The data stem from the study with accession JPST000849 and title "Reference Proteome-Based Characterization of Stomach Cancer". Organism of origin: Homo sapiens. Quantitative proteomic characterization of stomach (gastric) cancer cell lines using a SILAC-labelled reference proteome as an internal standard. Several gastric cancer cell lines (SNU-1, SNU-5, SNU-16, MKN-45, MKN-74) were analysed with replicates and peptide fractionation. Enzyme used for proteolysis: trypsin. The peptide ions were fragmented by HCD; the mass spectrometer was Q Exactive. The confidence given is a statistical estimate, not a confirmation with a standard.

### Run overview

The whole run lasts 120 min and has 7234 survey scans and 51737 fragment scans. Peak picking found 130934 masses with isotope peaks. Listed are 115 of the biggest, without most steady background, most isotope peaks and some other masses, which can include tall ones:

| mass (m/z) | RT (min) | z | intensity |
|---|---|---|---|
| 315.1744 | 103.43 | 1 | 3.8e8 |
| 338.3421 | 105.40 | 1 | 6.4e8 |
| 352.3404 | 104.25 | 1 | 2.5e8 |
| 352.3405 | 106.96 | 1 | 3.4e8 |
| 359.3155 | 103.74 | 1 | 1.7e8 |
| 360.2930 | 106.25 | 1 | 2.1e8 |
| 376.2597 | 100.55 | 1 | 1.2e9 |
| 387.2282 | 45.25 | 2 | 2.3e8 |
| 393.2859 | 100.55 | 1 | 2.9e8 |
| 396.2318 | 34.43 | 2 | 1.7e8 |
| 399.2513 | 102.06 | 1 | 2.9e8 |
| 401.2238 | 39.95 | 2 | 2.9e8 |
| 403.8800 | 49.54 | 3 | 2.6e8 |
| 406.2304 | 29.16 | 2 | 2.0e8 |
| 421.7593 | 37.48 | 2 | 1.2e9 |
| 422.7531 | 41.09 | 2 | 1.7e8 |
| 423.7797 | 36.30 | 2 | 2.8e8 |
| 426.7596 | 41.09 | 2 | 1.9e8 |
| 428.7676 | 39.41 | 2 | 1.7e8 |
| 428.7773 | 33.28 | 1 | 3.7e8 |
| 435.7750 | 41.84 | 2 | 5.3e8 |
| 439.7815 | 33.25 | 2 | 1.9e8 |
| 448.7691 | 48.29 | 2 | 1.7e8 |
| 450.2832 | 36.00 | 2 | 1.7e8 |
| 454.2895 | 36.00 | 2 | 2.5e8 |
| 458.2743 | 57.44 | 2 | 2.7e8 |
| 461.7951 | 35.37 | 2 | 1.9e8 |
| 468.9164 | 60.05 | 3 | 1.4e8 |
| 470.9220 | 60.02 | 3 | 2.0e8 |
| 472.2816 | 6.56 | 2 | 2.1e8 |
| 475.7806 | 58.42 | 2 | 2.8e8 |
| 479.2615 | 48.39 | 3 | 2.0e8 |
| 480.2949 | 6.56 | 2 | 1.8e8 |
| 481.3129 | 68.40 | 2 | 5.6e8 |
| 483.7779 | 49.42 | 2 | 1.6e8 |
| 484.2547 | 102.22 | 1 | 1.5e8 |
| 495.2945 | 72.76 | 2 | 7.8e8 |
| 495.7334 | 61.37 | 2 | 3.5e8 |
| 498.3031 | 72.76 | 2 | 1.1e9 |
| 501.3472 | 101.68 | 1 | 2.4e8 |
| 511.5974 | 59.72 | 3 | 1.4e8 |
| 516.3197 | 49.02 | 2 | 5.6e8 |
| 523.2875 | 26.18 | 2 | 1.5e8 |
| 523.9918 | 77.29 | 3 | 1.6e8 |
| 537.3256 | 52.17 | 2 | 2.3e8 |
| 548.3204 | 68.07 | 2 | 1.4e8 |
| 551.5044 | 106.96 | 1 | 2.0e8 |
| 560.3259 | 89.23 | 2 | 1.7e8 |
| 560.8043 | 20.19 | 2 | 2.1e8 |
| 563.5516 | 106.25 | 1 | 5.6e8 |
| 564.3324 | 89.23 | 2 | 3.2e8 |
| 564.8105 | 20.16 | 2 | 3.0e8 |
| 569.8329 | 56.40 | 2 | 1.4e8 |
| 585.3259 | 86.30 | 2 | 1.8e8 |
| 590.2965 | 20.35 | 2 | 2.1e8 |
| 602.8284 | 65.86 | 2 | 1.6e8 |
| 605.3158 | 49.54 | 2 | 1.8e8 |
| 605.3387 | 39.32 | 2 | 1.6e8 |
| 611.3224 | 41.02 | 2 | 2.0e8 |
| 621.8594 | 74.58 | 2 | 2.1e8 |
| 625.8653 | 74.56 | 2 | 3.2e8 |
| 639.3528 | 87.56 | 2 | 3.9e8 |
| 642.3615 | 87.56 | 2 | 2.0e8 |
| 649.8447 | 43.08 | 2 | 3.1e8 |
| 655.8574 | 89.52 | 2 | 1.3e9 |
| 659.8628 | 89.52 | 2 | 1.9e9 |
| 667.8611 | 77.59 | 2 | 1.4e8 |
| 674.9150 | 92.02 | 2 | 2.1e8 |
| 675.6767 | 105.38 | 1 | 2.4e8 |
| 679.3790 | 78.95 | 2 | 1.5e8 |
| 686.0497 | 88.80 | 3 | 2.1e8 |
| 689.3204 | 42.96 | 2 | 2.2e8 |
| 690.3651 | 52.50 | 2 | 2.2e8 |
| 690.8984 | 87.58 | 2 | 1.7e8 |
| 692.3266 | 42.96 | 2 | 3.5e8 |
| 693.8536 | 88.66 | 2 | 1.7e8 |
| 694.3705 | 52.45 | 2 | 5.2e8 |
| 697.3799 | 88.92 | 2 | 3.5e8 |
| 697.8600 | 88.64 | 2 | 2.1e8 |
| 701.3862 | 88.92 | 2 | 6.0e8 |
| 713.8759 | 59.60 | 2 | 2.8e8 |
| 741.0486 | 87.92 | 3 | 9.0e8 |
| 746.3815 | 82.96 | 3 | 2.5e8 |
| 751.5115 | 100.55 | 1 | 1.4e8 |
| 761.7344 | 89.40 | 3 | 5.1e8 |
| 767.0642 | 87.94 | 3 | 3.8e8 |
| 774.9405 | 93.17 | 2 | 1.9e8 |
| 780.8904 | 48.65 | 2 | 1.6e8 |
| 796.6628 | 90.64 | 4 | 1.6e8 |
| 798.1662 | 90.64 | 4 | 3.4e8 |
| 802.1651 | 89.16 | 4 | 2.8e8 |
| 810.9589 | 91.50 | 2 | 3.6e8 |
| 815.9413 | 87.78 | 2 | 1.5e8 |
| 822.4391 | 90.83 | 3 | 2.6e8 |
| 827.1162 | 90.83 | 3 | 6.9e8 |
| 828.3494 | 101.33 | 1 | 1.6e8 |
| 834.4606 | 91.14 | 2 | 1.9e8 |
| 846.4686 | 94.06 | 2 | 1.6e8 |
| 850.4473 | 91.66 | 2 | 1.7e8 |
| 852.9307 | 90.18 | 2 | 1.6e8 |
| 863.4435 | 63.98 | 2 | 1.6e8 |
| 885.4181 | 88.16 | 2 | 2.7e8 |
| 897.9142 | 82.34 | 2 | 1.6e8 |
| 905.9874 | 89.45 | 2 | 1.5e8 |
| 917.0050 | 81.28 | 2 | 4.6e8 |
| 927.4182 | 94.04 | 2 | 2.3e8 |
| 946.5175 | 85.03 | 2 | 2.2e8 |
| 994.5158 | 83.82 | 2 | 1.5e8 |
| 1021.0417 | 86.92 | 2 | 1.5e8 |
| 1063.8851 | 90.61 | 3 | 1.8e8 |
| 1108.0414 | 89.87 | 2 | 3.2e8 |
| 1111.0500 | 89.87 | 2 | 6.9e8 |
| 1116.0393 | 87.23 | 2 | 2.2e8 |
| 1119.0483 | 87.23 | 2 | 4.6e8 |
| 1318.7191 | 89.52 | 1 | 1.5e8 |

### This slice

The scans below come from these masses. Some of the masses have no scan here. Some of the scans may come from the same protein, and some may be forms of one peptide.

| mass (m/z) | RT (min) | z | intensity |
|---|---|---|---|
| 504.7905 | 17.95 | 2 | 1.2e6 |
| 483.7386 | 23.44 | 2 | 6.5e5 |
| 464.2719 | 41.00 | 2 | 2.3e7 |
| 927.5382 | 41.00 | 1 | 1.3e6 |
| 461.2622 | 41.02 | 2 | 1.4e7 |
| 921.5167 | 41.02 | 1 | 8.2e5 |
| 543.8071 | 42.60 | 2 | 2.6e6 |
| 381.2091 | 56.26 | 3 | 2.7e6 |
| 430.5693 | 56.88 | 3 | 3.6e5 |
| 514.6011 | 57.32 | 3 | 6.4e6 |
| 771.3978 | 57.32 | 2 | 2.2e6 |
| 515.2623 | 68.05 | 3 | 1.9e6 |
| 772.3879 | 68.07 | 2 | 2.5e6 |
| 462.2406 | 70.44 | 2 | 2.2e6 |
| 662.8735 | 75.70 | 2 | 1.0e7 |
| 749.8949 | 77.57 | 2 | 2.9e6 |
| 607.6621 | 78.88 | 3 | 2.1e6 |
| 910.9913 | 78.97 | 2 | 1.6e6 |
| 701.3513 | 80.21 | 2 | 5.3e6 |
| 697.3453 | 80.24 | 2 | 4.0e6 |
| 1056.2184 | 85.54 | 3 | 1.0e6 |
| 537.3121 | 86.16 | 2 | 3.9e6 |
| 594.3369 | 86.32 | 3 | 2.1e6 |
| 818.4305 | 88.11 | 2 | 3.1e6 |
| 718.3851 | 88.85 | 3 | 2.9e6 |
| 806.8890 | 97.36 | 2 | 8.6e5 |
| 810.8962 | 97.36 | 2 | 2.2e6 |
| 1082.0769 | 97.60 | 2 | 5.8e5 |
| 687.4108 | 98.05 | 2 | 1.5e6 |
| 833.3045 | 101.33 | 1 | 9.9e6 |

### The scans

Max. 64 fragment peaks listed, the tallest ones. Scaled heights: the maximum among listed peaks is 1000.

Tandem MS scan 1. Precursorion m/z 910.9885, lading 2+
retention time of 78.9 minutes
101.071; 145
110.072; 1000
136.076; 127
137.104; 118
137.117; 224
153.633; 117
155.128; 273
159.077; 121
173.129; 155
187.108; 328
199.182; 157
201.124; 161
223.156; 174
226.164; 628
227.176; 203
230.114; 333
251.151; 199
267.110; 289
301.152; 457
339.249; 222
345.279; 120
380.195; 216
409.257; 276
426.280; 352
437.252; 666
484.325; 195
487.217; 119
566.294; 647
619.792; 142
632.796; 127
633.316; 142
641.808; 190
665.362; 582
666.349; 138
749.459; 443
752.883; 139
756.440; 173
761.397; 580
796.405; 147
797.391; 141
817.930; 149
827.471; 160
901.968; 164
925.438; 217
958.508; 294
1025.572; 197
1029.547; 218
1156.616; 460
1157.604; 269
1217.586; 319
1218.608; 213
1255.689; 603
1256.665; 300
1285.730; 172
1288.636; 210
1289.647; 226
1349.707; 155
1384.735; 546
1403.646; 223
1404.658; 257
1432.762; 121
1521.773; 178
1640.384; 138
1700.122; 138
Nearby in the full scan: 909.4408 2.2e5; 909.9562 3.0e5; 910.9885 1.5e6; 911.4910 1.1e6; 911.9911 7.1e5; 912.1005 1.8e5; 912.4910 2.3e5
Peaks accounted for:
imm(Q) 101.07
imm(H) 110.07
y1-H2O 137.12
y1 155.13
int LS-CO 173.13
b2 187.11
int LS 201.12
int LH-CO 223.16
y2 226.16
int QT 230.11
int LH 251.15
int HE 267.11
y3 339.25
int LHE 380.20
y4-NH3 409.26
y4 426.28
b4 437.25
int EQQT 487.22
b5 566.29
b11 2+ 641.81
b6 665.36
y13-NH3 2+ 752.88
y13 2+ 761.40
b7 796.41
y14 2+ 817.93
b8 925.44
y9 1025.57
y10 1156.62
y11 1255.69
y12 1384.74
y13 1521.77
Candidate: SVLHEVMEQQTLSIAK(+8) (firm)
Source protein: DNA replication licensing factor MCM4 (MCM4, P33991)

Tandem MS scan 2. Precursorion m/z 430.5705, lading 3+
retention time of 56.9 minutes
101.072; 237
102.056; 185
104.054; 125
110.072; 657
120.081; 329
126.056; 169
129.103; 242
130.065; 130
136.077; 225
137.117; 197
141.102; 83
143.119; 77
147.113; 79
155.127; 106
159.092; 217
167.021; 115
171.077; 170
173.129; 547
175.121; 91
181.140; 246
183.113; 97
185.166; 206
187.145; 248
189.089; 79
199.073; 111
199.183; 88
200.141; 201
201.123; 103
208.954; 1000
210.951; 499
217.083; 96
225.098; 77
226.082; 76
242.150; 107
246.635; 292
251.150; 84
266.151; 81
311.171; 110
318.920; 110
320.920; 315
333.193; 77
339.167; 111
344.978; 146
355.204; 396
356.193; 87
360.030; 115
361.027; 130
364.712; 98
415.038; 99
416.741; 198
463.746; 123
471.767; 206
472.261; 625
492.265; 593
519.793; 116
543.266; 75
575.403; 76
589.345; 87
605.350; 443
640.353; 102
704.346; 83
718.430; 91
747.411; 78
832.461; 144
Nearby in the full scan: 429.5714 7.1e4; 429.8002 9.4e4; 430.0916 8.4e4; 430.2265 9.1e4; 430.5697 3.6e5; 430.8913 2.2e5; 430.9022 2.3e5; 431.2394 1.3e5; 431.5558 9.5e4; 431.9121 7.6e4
Peaks accounted for:
imm(Q) 101.07
a1 102.06
imm(H) 110.07
y1 181.14
a2 189.09
b2-H2O 199.07
b2 217.08
y4 2+ 246.64
y3 355.20
int LQN 356.19
y7 2+ 416.74
y8-H2O 2+ 471.77
y8-NH3 2+ 472.26
y4 492.27
y5 605.35
y6 718.43
y7 832.46
Candidate: ESLQNLLHSSR(+6) (firm)
Source protein: Protein FAM91A1 (FAM91A1, Q658Y4)

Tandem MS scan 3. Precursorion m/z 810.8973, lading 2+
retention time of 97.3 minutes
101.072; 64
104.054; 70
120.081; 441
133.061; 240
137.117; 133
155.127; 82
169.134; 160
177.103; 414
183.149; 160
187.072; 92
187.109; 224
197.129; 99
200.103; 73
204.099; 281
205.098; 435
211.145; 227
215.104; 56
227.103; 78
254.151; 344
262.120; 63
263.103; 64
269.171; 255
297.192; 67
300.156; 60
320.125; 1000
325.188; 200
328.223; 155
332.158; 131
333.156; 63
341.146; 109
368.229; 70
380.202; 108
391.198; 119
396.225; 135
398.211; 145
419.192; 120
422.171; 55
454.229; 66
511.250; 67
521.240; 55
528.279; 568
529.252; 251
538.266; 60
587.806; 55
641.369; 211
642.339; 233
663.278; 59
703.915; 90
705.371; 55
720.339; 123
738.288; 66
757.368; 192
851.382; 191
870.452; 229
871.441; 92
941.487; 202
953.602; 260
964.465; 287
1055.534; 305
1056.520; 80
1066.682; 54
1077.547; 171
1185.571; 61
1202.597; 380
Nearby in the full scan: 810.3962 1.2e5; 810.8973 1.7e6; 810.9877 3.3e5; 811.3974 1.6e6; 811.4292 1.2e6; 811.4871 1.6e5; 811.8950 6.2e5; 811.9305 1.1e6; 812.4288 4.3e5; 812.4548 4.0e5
Peaks accounted for:
imm(M) 104.05
imm(F) 120.08
y1-H2O 137.12
y1 155.13
a2 177.10
int DV-CO 187.11
b2 205.10
int DV 215.10
int FN 262.12
int FD 263.10
y2 269.17
int ALD 300.16
b3 320.13
int FNA 333.16
y3-H2O 380.20
a4 391.20
y3 398.21
b4 419.19
y4-H2O 511.25
y4 529.25
y5 642.34
b6-NH3 663.28
y6 757.37
y7 870.45
y8 941.49
y9 1055.53
y10-NH3 1185.57
y10 1202.60
Candidate: GFDVFNALDLMENK(+8) (firm)
Source protein: Glycylpeptide N-tetradecanoyltransferase 1 (NMT1, P30419) (or a close relative)

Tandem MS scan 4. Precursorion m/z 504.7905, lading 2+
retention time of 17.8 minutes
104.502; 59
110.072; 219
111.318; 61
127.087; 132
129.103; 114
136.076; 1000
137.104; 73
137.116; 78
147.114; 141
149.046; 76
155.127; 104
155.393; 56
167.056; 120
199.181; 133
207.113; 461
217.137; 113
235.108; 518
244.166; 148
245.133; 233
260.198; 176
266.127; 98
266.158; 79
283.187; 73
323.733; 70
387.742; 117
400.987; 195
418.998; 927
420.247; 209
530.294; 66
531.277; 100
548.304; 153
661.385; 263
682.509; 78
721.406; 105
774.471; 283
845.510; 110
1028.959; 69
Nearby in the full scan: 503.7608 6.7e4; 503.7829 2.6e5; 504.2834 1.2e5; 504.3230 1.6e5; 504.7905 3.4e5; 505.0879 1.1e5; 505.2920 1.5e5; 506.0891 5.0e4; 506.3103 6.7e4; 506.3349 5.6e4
Peaks accounted for:
imm(H) 110.07
imm(Y) 136.08
y1-H2O 137.12
y1 155.13
a2 207.11
b2 235.11
int QH 266.13
y2-NH3 266.16
y2 283.19
y6 2+ 387.74
y3 420.25
y4-H2O 530.29
y4-NH3 531.28
y4 548.30
y5 661.39
y6 774.47
y7 845.51
Candidate: YALIQHQK(+8) (firm)
Source protein: Transcriptional repressor CTCFL (CTCFL, Q8NI51) (or a close relative)

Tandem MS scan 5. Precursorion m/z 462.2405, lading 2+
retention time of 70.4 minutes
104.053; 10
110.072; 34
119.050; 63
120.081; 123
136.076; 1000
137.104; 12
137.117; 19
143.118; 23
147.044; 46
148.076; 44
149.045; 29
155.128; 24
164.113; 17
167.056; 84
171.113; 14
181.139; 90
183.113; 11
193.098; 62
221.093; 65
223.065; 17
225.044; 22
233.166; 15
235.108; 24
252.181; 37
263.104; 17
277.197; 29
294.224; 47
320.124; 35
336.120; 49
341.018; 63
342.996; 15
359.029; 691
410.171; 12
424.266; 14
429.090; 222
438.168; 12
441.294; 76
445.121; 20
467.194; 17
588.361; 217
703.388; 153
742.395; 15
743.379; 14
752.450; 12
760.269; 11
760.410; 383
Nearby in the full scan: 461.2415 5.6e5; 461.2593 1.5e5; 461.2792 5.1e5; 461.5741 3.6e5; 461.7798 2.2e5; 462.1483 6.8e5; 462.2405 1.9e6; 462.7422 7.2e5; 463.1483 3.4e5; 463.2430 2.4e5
Peaks accounted for:
imm(F) 120.08
imm(Y) 136.08
y1-NH3 164.11
y1 181.14
a2 193.10
b2 221.09
int DF-CO 235.11
int DF 263.10
y2-NH3 277.20
y2 294.22
int GDF 320.12
b3 336.12
int DFF 410.17
y3-NH3 424.27
y3 441.29
int GDFF 467.19
y4 588.36
y5 703.39
y6-H2O 742.40
y6-NH3 743.38
y6 760.41
Candidate: YGDFFIR(+6) (firm)
Source protein: Eukaryotic translation initiation factor 3 subunit L (EIF3L, Q9Y262)

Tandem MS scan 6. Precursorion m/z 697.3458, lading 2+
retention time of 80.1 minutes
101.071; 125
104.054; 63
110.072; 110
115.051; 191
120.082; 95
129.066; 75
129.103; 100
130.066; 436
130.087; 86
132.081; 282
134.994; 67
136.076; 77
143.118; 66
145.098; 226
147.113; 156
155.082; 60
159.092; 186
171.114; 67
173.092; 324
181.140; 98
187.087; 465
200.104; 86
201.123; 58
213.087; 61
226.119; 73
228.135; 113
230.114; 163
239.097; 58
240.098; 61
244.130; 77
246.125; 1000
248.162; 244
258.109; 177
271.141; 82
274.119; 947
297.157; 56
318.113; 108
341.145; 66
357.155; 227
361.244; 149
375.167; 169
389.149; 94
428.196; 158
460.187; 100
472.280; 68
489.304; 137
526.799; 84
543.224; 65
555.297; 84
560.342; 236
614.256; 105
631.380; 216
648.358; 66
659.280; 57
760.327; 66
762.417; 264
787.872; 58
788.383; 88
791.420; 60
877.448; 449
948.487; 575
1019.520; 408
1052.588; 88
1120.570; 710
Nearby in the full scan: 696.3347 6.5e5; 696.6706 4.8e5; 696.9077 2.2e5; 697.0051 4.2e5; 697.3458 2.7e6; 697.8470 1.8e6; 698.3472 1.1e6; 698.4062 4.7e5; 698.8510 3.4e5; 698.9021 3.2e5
Peaks accounted for:
imm(Q) 101.07
imm(M) 104.05
y1-H2O 129.10
y1-NH3 130.09
int TA-CO 145.10
y1 147.11
int TA-H2O 155.08
imm(W) 159.09
int TA 173.09
int AQ 200.10
int TAA-H2O 226.12
int TAA 244.13
a2 246.13
y2 248.16
int AAD 258.11
int AAQ 271.14
b2 274.12
int ADM 318.11
b3-H2O 357.16
y3 361.24
b3 375.17
int AADM 389.15
b4-H2O 428.20
y4-NH3 472.28
y4 489.30
y5 560.34
b6-H2O 614.26
y6 631.38
y7 762.42
y8 877.45
y9 948.49
y10 1019.52
y11 1120.57
Candidate: SWTAADMAAQITK (firm)
Source protein: HLA class I histocompatibility antigen, A alpha chain (HLA-A, P04439) (or a close relative)

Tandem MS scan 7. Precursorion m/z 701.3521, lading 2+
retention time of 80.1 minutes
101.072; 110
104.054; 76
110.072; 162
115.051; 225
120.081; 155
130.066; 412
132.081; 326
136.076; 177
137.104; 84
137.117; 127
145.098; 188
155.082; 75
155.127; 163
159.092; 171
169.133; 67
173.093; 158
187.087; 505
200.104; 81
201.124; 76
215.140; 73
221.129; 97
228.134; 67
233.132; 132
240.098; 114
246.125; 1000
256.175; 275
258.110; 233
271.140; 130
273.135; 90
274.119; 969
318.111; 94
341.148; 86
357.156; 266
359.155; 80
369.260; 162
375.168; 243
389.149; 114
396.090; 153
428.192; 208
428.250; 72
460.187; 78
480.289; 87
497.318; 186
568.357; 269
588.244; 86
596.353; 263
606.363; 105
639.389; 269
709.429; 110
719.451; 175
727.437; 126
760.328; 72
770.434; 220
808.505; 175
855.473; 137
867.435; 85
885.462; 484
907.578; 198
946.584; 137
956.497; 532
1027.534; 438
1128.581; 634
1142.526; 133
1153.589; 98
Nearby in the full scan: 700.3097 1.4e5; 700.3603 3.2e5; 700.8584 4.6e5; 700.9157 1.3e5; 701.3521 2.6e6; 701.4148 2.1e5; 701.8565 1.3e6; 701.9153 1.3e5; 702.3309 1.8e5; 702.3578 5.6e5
Relative to scan 6, this peptide measures about 8.01 Da heavier. Recurring here: that scan's b2 and b3. Shifted by that mass: scan 6's y1 to 155.13, y2 to 256.18, y3 to 369.26, y4 to 497.32, y5 to 568.36.
Peaks accounted for:
imm(Q) 101.07
imm(M) 104.05
y1-H2O 137.12
int TA-CO 145.10
int TA-H2O 155.08
y1 155.13
imm(W) 159.09
int TA 173.09
int AQ 200.10
int IT 215.14
a2 246.13
y2 256.18
int AAD 258.11
int AAQ 271.14
b2 274.12
int ADM 318.11
b3-H2O 357.16
int TAAD 359.16
y3 369.26
b3 375.17
int AADM 389.15
b4-H2O 428.19
y4-NH3 480.29
y4 497.32
y5 568.36
y6 639.39
y7 770.43
y8 885.46
y9 956.50
y10 1027.53
y11 1128.58
Candidate: SWTAADMAAQITK(+8) (firm)
Source protein: HLA class I histocompatibility antigen, A alpha chain (HLA-A, P04439) (or a close relative)

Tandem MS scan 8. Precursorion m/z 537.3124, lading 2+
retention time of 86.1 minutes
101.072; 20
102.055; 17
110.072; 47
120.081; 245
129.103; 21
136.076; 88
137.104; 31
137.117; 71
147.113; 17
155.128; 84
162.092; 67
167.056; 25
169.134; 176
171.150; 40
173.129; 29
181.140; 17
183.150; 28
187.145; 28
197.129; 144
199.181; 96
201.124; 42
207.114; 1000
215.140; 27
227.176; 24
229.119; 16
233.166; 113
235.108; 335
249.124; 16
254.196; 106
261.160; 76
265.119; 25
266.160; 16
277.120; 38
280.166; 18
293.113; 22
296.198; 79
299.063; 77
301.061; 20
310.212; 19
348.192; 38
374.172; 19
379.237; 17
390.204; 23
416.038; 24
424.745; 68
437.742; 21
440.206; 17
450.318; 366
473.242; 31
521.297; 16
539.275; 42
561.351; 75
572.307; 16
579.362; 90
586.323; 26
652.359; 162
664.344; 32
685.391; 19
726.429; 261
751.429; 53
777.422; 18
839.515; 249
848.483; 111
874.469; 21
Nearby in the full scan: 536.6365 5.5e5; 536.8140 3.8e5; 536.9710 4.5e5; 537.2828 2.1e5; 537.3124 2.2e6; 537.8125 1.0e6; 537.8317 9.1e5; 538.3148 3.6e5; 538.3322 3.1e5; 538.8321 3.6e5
Peaks accounted for:
imm(E) 102.06
imm(F) 120.08
y1-H2O 137.12
y1 155.13
int PV-CO 169.13
int PV 197.13
a2 207.11
int FL-CO 233.17
b2 235.11
int FE-CO 249.12
y2 254.20
int FL 261.16
int FE 277.12
int PVV 296.20
b3 348.19
int FEP 374.17
int LFE 390.20
y4 450.32
int FEPV 473.24
y5-H2O 561.35
y5 579.36
y6 726.43
y7 839.52
Candidate: SFLFEPVVK(+8) (firm)
Source protein: Serine/threonine-protein phosphatase 4 regulatory subunit 3A (PPP4R3A, Q6IN85)

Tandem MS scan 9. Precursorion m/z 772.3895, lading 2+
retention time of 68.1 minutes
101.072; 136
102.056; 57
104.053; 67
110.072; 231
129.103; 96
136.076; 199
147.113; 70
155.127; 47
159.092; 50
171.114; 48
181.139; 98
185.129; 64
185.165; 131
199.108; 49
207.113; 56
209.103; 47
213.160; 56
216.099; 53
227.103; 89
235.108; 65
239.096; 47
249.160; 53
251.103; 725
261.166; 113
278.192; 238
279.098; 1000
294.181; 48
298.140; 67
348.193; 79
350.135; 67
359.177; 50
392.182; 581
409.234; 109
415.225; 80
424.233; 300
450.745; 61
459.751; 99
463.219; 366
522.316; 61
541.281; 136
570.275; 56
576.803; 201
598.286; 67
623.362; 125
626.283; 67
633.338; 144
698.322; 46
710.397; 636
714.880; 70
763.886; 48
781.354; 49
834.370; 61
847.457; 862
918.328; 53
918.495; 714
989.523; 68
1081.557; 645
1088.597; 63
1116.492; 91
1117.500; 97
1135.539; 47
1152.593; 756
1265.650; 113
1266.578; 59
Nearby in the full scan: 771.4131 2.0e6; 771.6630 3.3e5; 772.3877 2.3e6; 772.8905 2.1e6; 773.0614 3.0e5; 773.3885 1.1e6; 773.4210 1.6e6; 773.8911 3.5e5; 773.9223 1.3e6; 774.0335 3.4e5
Peaks accounted for:
imm(M) 104.05
imm(H) 110.07
imm(Y) 136.08
y1 181.14
int IA 185.13
int AY-CO 207.11
int AH 209.10
int AY 235.11
a2 251.10
y2-NH3 261.17
y2 278.19
b2 279.10
int YIA 348.19
b3 392.18
y3 409.23
y7-H2O 2+ 415.23
y7 2+ 424.23
y8-H2O 2+ 450.75
y8 2+ 459.75
b4 463.22
y4 522.32
y9 2+ 541.28
y10 2+ 576.80
a5 598.29
y5 623.36
b5 626.28
y11 2+ 633.34
y6 710.40
y12 2+ 714.88
b7 834.37
y7 847.46
y8 918.50
y9 1081.56
b10 1135.54
y10 1152.59
b11 1266.58
Candidate: DYIAYAHSTIMPR(+6) (firm)
Source protein: DNA replication licensing factor MCM4 (MCM4, P33991)

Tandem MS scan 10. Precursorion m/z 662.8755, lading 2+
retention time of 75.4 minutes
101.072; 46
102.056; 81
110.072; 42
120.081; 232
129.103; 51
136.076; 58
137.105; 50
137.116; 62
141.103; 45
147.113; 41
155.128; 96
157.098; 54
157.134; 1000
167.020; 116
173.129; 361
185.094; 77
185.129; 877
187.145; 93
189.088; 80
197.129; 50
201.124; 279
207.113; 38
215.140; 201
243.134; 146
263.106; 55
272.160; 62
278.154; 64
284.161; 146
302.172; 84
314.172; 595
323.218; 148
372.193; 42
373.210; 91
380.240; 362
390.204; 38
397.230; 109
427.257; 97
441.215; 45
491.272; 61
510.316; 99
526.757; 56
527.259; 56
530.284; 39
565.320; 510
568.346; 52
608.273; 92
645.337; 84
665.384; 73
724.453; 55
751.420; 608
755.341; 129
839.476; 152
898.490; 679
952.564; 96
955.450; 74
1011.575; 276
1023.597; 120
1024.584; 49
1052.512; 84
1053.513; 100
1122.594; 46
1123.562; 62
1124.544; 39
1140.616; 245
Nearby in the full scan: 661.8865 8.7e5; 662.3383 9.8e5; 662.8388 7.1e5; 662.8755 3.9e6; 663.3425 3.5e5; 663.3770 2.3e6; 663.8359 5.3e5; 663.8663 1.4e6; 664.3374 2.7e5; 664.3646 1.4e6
Peaks accounted for:
imm(Q) 101.07
imm(E) 102.06
imm(F) 120.08
int VG-CO 129.10
y1-H2O 137.12
y1 155.13
int VG 157.10
a2 157.13
b2 185.13
int IE-CO 215.14
int IE 243.13
b3 314.17
y3 323.22
int ELF-H2O 372.19
y4 380.24
int ELF 390.20
b4 427.26
y5-NH3 491.27
y6 565.32
y8 751.42
y9 898.49
y10 1011.58
y11 1140.62
Candidate: AIELFSVGQGPAK(+8) (firm)
Source protein: Glycylpeptide N-tetradecanoyltransferase 1 (NMT1, P30419)

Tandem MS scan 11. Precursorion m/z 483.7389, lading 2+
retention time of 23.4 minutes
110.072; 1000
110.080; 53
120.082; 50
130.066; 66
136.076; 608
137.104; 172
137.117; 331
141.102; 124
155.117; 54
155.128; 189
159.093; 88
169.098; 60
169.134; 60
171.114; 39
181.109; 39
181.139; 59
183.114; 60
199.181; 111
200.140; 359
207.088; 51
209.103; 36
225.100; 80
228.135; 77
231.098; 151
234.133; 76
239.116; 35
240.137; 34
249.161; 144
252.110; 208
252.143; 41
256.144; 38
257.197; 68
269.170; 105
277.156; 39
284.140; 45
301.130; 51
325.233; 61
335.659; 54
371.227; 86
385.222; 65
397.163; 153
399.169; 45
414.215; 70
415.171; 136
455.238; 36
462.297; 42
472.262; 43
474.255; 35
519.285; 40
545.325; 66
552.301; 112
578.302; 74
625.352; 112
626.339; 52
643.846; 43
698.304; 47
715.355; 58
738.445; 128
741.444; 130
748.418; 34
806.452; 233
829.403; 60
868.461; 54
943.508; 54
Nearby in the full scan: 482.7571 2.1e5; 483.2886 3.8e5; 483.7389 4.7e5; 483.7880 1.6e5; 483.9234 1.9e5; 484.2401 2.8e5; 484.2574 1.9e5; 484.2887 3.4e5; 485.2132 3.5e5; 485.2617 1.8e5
Peaks accounted for:
imm(H) 110.07
imm(Y) 136.08
y1-H2O 137.12
y1 155.13
imm(W) 159.09
b2 252.11
y2-NH3 252.14
int PW-CO 256.14
y2 269.17
int PW 284.14
int WN 301.13
b3-H2O 397.16
b3 415.17
y4 552.30
b5 698.30
y5 715.36
y6 829.40
Candidate: HNYPWNK(+8) (firm)
Source protein: Protein FAM91A1 (FAM91A1, Q658Y4)

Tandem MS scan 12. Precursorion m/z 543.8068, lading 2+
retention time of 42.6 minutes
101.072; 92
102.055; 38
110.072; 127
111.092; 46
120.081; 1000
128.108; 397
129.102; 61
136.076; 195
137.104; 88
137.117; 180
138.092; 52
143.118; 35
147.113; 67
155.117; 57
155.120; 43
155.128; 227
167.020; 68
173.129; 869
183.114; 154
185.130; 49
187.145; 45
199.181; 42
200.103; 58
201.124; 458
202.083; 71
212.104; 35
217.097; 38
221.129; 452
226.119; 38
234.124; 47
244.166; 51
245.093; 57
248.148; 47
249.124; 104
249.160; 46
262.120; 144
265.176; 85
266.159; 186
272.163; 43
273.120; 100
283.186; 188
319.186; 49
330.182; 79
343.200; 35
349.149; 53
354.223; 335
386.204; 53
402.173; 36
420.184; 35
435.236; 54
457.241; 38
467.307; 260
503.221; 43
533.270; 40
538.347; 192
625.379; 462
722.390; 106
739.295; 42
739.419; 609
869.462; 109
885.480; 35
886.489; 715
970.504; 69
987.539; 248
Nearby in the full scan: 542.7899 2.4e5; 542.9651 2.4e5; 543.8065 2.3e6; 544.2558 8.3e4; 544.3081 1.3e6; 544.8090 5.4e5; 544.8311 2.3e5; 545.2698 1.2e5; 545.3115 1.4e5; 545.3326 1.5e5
Peaks accounted for:
imm(Q) 101.07
imm(F) 120.08
y1-H2O 137.12
y1 155.13
a2 173.13
b2-H2O 183.11
int AL 185.13
int AQ 200.10
b2 201.12
int NS 202.08
int TF-CO 221.13
int FN-CO 234.12
int TF 249.12
int FN 262.12
y2-H2O 265.18
y2-NH3 266.16
int SAL 272.16
int NSA 273.12
y2 283.19
b3-H2O 330.18
int SALA 343.20
int FNS 349.15
y3 354.22
int NSAL 386.20
y8-NH3 2+ 435.24
y4 467.31
y5 538.35
y6 625.38
y7-NH3 722.39
y7 739.42
y8-NH3 869.46
y8 886.49
y9-NH3 970.50
y9 987.54
Candidate: VTFNSALAQK(+8) (firm)
Source protein: Integral membrane protein 2B (ITM2B, Q9Y287)

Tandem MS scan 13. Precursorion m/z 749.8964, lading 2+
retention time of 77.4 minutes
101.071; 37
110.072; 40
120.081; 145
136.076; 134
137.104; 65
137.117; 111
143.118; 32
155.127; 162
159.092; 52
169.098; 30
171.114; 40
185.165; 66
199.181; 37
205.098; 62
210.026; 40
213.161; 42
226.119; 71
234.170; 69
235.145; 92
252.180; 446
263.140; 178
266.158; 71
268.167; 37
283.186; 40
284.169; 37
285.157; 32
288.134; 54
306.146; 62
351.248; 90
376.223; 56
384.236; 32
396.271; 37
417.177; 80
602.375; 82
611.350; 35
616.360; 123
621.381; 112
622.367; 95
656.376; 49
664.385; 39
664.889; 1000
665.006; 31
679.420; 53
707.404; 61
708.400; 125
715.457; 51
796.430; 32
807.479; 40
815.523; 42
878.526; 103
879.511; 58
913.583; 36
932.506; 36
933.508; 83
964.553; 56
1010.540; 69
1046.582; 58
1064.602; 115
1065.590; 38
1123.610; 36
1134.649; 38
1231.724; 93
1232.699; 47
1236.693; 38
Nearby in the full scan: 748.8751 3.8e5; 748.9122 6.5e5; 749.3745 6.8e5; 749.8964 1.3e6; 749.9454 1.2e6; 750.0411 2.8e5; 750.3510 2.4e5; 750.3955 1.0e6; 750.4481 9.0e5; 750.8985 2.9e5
Peaks accounted for:
imm(Q) 101.07
imm(F) 120.08
y1-H2O 137.12
y1 155.13
imm(W) 159.09
b2 205.10
y2-H2O 234.17
y2 252.18
b3-H2O 288.13
b3 306.15
y3 351.25
b4-H2O 417.18
y6 679.42
y7 807.48
y8 878.53
y9-H2O 1046.58
y9 1064.60
Candidate: FGTEWAQNTIVPK(+8) (firm)
Source protein: Serine/threonine-protein phosphatase 2A 65 kDa regulatory subunit A beta isoform (PPP2R1B, P30154)

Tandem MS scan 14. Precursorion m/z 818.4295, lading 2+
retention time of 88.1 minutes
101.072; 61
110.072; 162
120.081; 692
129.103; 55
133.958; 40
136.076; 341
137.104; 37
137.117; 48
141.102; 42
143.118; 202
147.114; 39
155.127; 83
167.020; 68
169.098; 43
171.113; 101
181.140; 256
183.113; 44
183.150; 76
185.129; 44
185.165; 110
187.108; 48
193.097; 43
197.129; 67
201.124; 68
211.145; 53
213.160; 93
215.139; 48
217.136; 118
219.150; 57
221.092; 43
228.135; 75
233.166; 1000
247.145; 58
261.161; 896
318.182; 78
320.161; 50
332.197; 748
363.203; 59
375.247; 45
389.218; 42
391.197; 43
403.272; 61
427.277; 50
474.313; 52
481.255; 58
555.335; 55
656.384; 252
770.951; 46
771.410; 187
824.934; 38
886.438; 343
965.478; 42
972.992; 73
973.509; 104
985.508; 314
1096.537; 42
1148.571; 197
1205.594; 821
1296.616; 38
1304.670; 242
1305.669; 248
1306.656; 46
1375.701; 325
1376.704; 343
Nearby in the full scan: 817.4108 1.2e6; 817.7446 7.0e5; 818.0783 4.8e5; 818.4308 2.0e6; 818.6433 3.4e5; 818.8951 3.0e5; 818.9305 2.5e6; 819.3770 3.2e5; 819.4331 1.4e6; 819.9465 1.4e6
Peaks accounted for:
imm(Q) 101.07
imm(F) 120.08
imm(Y) 136.08
int AV-CO 143.12
int AV 171.11
y1 181.14
int IA 185.13
int GY-CO 193.10
int FV-CO 219.15
int GY 221.09
int AVG 228.14
a2 233.17
int FV 247.15
b2 261.16
int VGY 320.16
b3 332.20
int AVGY 391.20
y3 427.28
y4 555.34
y5 656.38
y6 771.41
y7 886.44
y8 985.51
y9 1148.57
y10 1205.59
y11 1304.67
y11 13C 1305.67
y12 1375.70
y12 13C 1376.70
Candidate: FIAVGYVDDTQFVR(+6) (firm)
Source protein: HLA class I histocompatibility antigen, A alpha chain (HLA-A, P04439)

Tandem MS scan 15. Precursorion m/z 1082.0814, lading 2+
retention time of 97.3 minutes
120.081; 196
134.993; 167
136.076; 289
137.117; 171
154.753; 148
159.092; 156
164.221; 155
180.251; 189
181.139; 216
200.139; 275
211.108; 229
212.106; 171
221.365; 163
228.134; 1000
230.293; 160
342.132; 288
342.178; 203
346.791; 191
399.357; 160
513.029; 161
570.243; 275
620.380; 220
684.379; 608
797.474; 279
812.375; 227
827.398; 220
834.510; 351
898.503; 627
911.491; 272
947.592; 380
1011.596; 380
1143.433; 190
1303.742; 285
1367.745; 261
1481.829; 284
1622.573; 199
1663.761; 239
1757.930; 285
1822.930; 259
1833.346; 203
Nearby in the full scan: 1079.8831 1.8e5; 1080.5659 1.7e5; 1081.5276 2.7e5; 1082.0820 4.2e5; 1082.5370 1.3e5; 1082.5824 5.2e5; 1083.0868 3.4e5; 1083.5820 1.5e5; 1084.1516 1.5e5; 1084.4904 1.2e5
Peaks accounted for:
y1 181.14
a2 200.14
b2-NH3 211.11
b2 228.13
int PED 342.13
b3 342.18
int PEDID 570.24
y6-CH4SO 620.38
y6 684.38
y7 797.47
y8-CH4SO 834.51
y8 898.50
y16 2+ 911.49
y9-CH4SO 947.59
y9 1011.60
Candidate: NLNPEDIDQLITISGM(ox)VIR(+6) (good)
Source protein: DNA replication licensing factor MCM4 (MCM4, P33991)

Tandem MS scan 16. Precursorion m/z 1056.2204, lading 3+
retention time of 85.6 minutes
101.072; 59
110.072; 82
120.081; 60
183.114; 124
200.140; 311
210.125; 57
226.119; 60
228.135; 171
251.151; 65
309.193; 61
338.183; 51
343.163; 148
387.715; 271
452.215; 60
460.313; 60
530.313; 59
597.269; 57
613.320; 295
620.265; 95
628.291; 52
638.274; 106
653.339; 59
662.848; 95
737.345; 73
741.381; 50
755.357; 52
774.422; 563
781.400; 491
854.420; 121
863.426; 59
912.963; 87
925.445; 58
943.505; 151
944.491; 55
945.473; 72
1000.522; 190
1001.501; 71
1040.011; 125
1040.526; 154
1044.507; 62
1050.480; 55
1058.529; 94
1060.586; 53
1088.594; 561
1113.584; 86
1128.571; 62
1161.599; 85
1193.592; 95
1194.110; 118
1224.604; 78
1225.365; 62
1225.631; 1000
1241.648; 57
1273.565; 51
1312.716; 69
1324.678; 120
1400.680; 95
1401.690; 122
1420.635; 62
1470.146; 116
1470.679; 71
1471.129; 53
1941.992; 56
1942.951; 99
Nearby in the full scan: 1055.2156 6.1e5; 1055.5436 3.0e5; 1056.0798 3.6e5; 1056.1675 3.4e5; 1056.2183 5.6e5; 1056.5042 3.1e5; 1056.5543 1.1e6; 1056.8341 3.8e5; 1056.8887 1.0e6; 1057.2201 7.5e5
Peaks accounted for:
imm(Q) 101.07
imm(H) 110.07
imm(F) 120.08
int QP 226.12
b2 251.15
b3 338.18
y7 2+ 387.72
int PAGPE 452.22
y12 2+ 613.32
b6 653.34
y13 2+ 662.85
b14-NH3 2+ 741.38
y7 774.42
b7 781.40
b17-H2O 2+ 863.43
b18-H2O 2+ 912.96
y9 1000.52
y21 2+ 1040.01
y10-NH3 1040.53
b10 1088.59
y11 1128.57
y12 1225.63
y13 1324.68
b19 1941.99
Candidate: HISPAFQPPLPPTDGSTVVPAGPEPPPQSSR(+6) (good)
Source protein: Rho GTPase-activating protein 17 (ARHGAP17, Q68EM7)

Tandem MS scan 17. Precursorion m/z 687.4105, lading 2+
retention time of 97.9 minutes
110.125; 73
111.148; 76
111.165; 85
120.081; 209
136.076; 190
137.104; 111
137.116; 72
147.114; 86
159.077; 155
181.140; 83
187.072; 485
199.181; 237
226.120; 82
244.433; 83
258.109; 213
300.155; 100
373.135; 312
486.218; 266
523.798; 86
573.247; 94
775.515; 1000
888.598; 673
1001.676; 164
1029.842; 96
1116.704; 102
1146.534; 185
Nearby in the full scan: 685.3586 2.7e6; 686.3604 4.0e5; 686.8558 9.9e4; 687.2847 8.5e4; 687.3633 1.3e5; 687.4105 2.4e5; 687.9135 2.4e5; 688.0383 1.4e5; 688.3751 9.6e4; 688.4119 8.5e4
Peaks accounted for:
a2 159.08
y1 181.14
b2 187.07
b3 258.11
int ADL 300.16
b4 373.14
b5 486.22
y7 775.52
y8 888.60
y9 1001.68
y10 1116.70
Candidate: DAADLLSPLALLR(+6) (firm)
Source protein: Major facilitator superfamily domain-containing protein 10 (MFSD10, Q14728)

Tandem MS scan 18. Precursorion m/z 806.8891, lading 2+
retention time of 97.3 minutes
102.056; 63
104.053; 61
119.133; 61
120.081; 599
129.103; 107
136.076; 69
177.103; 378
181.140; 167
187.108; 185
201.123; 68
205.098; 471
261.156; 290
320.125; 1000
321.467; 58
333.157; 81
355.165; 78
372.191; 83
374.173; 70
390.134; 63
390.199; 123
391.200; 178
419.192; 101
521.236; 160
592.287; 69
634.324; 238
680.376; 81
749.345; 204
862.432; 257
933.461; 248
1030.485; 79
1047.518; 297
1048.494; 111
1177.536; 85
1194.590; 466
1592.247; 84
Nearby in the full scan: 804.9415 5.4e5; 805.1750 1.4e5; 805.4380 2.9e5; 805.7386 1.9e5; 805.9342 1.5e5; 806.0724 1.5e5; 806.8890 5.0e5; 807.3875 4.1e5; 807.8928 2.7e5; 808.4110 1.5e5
Against scan 3, this peptide measures about 8.02 Da lighter. Recurring here: scan 3's b2, b3 and b4. Shifted by that mass: scan 3's y2 to 261.16, y3 to 390.20, y4 to 521.24, y5 to 634.32, y6 to 749.35.
Peaks accounted for:
imm(E) 102.06
imm(M) 104.05
imm(F) 120.08
y1-H2O 129.10
a2 177.10
b2 205.10
y2 261.16
b3 320.13
int FNA 333.16
y3-H2O 372.19
int LME 374.17
y3 390.20
a4 391.20
b4 419.19
y4 521.24
y5 634.32
y6 749.35
y7 862.43
y8 933.46
y9-NH3 1030.49
y9 1047.52
y10 1194.59
Candidate: GFDVFNALDLMENK (firm)
Source protein: Glycylpeptide N-tetradecanoyltransferase 1 (NMT1, P30419) (or a close relative)

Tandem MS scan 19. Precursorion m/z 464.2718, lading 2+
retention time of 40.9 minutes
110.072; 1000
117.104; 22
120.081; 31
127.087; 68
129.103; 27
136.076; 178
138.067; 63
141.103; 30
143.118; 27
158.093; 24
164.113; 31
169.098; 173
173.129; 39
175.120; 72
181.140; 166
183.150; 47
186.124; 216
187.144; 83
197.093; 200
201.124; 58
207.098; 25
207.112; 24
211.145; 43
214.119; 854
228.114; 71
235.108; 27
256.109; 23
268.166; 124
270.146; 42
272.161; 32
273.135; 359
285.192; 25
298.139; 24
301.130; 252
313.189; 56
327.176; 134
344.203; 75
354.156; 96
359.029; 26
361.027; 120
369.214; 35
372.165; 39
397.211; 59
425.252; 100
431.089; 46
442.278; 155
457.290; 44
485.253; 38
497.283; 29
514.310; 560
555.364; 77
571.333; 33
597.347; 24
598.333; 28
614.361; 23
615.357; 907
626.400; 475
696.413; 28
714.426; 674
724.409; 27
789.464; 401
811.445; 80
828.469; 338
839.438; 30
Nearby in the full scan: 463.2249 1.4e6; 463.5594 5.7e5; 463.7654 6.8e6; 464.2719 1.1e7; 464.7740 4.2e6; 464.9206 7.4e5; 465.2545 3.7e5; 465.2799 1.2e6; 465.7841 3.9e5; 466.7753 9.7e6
Peaks accounted for:
imm(Y) 136.08
y1-NH3 164.11
int VT-CO 173.13
y1 181.14
a2 186.12
b2-NH3 197.09
int VT 201.12
b2 214.12
int TGI 272.16
a3 285.19
b3 313.19
y2-NH3 327.18
y2 344.20
b4-NH3 397.21
y3 457.29
y4-NH3 497.28
y4 514.31
y5-H2O 597.35
y5-NH3 598.33
y5 615.36
y6-H2O 696.41
y6 714.43
y7-NH3 811.45
y7 828.47
Candidate: VNVTGIYR(+6) (firm)
Source protein: DNA replication licensing factor MCM4 (MCM4, P33991)

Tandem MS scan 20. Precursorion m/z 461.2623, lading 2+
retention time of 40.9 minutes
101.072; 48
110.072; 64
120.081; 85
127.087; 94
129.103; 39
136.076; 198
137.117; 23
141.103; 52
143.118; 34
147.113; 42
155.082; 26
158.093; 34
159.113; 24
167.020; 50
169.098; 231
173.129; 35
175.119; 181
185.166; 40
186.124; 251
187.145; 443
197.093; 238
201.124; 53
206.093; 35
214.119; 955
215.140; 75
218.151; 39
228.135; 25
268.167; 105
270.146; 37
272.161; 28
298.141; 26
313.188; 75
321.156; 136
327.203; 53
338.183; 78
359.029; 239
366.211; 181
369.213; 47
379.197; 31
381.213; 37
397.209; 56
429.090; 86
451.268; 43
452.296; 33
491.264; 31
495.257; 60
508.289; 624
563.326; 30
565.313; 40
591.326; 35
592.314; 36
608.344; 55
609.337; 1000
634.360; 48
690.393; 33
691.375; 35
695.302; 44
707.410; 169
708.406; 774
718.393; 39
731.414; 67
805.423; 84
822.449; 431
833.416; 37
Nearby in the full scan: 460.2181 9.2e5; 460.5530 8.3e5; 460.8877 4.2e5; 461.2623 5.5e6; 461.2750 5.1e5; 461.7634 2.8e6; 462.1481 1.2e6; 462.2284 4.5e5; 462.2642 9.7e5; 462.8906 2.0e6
Relative to scan 19, this peptide measures about 6.02 Da lighter. Recurring here: that scan's b2 and b3. Shifted by that mass: that scan's y1 to 175.12, y2 to 338.18, y3 to 451.27, y4 to 508.29, y5 to 609.34.
Peaks accounted for:
imm(Y) 136.08
y1-NH3 158.09
int VT-CO 173.13
y1 175.12
a2 186.12
b2-NH3 197.09
int VT 201.12
b2 214.12
int TGI 272.16
b3 313.19
y2-NH3 321.16
y2 338.18
b4-NH3 397.21
y3 451.27
y4-NH3 491.26
y4 508.29
y5-H2O 591.33
y5-NH3 592.31
y5 609.34
y6-H2O 690.39
y6-NH3 691.38
y6 708.41
y7-NH3 805.42
y7 822.45
Candidate: VNVTGIYR (firm)
Source protein: DNA replication licensing factor MCM4 (MCM4, P33991)

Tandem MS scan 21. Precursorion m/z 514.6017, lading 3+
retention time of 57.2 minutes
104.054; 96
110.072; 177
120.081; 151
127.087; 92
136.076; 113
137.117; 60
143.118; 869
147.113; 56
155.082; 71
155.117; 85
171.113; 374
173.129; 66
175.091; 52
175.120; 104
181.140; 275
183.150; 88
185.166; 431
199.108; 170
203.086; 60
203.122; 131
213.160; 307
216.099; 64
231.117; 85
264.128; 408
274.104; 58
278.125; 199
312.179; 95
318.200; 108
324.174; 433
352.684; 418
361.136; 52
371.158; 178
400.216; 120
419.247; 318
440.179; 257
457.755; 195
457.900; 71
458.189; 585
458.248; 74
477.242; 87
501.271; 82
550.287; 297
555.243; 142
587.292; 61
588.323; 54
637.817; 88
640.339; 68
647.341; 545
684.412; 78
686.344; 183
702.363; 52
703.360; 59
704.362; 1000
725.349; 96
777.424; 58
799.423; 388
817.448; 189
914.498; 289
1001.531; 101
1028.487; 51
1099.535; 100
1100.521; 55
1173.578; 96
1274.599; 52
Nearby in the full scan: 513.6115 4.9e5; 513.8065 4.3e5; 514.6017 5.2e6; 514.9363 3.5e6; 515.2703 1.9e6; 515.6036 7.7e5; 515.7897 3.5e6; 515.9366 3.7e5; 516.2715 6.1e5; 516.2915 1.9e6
Peaks accounted for:
imm(M) 104.05
imm(H) 110.07
imm(Y) 136.08
y1 175.12
a2 185.17
b2 213.16
y2 312.18
y6 2+ 400.22
y4 588.32
y5 702.36
y6 799.42
y8 1028.49
y9 1099.54
b10-NH3 1100.52
Candidate: VLVMANDPNYLHR (good)
Source protein: Serine/threonine-protein phosphatase 2A 65 kDa regulatory subunit A beta isoform (PPP2R1B, P30154)

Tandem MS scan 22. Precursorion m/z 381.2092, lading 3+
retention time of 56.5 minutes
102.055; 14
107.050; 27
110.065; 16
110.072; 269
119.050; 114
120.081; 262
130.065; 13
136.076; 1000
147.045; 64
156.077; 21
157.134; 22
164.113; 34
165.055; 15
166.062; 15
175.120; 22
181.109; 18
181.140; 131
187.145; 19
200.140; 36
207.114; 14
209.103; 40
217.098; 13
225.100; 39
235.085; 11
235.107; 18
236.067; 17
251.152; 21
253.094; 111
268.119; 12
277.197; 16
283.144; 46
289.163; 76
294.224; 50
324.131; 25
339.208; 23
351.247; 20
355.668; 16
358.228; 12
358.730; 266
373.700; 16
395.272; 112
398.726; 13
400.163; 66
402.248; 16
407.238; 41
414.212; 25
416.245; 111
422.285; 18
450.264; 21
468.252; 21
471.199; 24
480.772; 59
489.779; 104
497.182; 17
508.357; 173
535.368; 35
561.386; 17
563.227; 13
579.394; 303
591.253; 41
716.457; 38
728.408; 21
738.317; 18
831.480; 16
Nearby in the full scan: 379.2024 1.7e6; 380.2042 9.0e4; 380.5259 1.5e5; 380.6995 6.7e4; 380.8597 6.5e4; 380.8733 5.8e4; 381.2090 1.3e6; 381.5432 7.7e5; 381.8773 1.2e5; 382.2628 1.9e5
Peaks accounted for:
imm(H) 110.07
imm(F) 120.08
imm(Y) 136.08
y1-NH3 164.11
int HA-CO 181.11
y1 181.14
int HA 209.10
int DH-CO 225.10
int DH 253.09
y2-NH3 277.20
a2 283.14
y2 294.22
int DHA 324.13
y6 2+ 358.73
y3 395.27
int FDH 400.16
y7-H2O 2+ 407.24
y7 2+ 416.25
int FDHA 471.20
y8-H2O 2+ 480.77
y8 2+ 489.78
y4 508.36
y5-H2O 561.39
b4 563.23
y5 579.39
y6 716.46
y7 831.48
Candidate: YFDHALTLR(+6) (firm)
Source protein: Protein FAM91A1 (FAM91A1, Q658Y4)

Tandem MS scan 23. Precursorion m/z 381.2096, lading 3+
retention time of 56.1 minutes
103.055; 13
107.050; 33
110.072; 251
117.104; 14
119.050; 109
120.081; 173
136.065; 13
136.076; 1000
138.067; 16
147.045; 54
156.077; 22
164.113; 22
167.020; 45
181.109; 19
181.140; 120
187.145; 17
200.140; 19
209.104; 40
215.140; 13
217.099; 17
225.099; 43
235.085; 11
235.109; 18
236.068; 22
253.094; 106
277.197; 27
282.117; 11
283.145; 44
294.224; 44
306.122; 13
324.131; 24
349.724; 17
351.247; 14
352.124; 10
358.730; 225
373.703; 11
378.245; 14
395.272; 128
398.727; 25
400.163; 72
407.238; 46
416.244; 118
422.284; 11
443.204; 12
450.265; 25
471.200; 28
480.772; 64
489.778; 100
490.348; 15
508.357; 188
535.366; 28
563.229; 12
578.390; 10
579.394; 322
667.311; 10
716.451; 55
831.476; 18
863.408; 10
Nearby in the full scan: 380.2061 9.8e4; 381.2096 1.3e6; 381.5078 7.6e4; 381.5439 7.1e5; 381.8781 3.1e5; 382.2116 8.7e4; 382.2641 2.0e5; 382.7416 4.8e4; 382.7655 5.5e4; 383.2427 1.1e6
The same precursor as scan 22 and at about the same time. The peaks in common include scan 22's y3, y4, y5, y6, y6 2+, y7, y7 2+ and y8 2+.
Peaks accounted for:
imm(H) 110.07
imm(F) 120.08
imm(Y) 136.08
y1-NH3 164.11
int HA-CO 181.11
y1 181.14
int LT-CO 187.15
int HA 209.10
int LT 215.14
int DH-CO 225.10
int DH 253.09
y2-NH3 277.20
b4 2+ 282.12
a2 283.15
y2 294.22
int DHA 324.13
y6-H2O 2+ 349.72
y6 2+ 358.73
y3-NH3 378.25
y3 395.27
int FDH 400.16
y7-H2O 2+ 407.24
y7 2+ 416.24
int FDHA 471.20
y8-H2O 2+ 480.77
y8 2+ 489.78
y4-H2O 490.35
y4 508.36
b4 563.23
y5 579.39
y6 716.45
y7 831.48
Candidate: YFDHALTLR(+6) (firm)
Source protein: Protein FAM91A1 (FAM91A1, Q658Y4)

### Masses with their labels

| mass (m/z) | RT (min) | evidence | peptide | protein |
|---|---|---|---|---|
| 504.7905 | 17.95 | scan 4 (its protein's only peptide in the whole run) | YALIQHQK(+8) | CTCFL (or a close relative) (rests on one peptide) |
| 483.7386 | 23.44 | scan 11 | HNYPWNK(+8) | FAM91A1 |
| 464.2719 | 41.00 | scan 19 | VNVTGIYR(+6) | MCM4 |
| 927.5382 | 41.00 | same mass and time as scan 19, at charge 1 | VNVTGIYR(+6) | MCM4 |
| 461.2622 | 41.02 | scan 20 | VNVTGIYR | MCM4 |
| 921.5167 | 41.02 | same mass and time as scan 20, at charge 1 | VNVTGIYR | MCM4 |
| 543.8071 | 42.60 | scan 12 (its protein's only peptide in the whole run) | VTFNSALAQK(+8) | ITM2B (rests on one peptide) |
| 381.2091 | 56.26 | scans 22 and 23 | YFDHALTLR(+6) | FAM91A1 |
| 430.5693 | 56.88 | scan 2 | ESLQNLLHSSR(+6) | FAM91A1 |
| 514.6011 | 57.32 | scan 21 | VLVMANDPNYLHR | PPP2R1B |
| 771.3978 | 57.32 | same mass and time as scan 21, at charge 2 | VLVMANDPNYLHR | PPP2R1B |
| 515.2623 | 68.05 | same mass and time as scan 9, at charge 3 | DYIAYAHSTIMPR(+6) | MCM4 |
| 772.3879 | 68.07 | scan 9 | DYIAYAHSTIMPR(+6) | MCM4 |
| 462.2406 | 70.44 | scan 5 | YGDFFIR(+6) | EIF3L |
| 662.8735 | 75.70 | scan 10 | AIELFSVGQGPAK(+8) | NMT1 |
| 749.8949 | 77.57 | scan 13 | FGTEWAQNTIVPK(+8) | PPP2R1B |
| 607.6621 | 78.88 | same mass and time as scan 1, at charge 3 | SVLHEVMEQQTLSIAK(+8) | MCM4 |
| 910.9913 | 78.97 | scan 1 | SVLHEVMEQQTLSIAK(+8) | MCM4 |
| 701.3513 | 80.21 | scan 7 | SWTAADMAAQITK(+8) | HLA-A (or a close relative) |
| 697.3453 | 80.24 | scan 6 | SWTAADMAAQITK | HLA-A (or a close relative) |
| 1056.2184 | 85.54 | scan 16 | HISPAFQPPLPPTDGSTVVPAGPEPPPQSSR(+6) | ARHGAP17 |
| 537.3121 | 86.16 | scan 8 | SFLFEPVVK(+8) | PPP4R3A |
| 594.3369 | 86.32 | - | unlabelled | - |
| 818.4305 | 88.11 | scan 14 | FIAVGYVDDTQFVR(+6) | HLA-A |
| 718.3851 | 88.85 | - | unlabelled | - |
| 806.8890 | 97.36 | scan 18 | GFDVFNALDLMENK | NMT1 (or a close relative) |
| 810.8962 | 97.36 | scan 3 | GFDVFNALDLMENK(+8) | NMT1 (or a close relative) |
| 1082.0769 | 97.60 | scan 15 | NLNPEDIDQLITISGM(ox)VIR(+6) | MCM4 |
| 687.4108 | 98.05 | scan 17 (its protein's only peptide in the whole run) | DAADLLSPLALLR(+6) | MFSD10 (rests on one peptide) |
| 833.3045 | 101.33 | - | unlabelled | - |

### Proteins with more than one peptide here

- Scans 1, 9, 15, 19 and 20: 4 peptides of DNA replication licensing factor MCM4 (MCM4, P33991). These scans cover residues 273-291, 388-395, 585-600 and 689-701 of its 863 residues.
- Scans 2, 11, 22 and 23: 3 peptides of Protein FAM91A1 (FAM91A1, Q658Y4). These scans cover residues 11-17, 438-446 and 753-763 of its 838 residues.
- Scans 3, 10 and 18: 2 peptides of Glycylpeptide N-tetradecanoyltransferase 1 (NMT1, P30419). These scans cover residues 95-107 and 446-459 of its 496 residues. 1 of the peptides could also come from a close relative.
- Scans 6, 7 and 14: 2 peptides of HLA class I histocompatibility antigen, A alpha chain (HLA-A, P04439). These scans cover residues 46-59 and 156-168 of its 365 residues. 1 of the peptides could also come from a close relative.
- Scans 13 and 21: 2 peptides of Serine/threonine-protein phosphatase 2A 65 kDa regulatory subunit A beta isoform (PPP2R1B, P30154). These scans cover residues 485-510 of its 601 residues.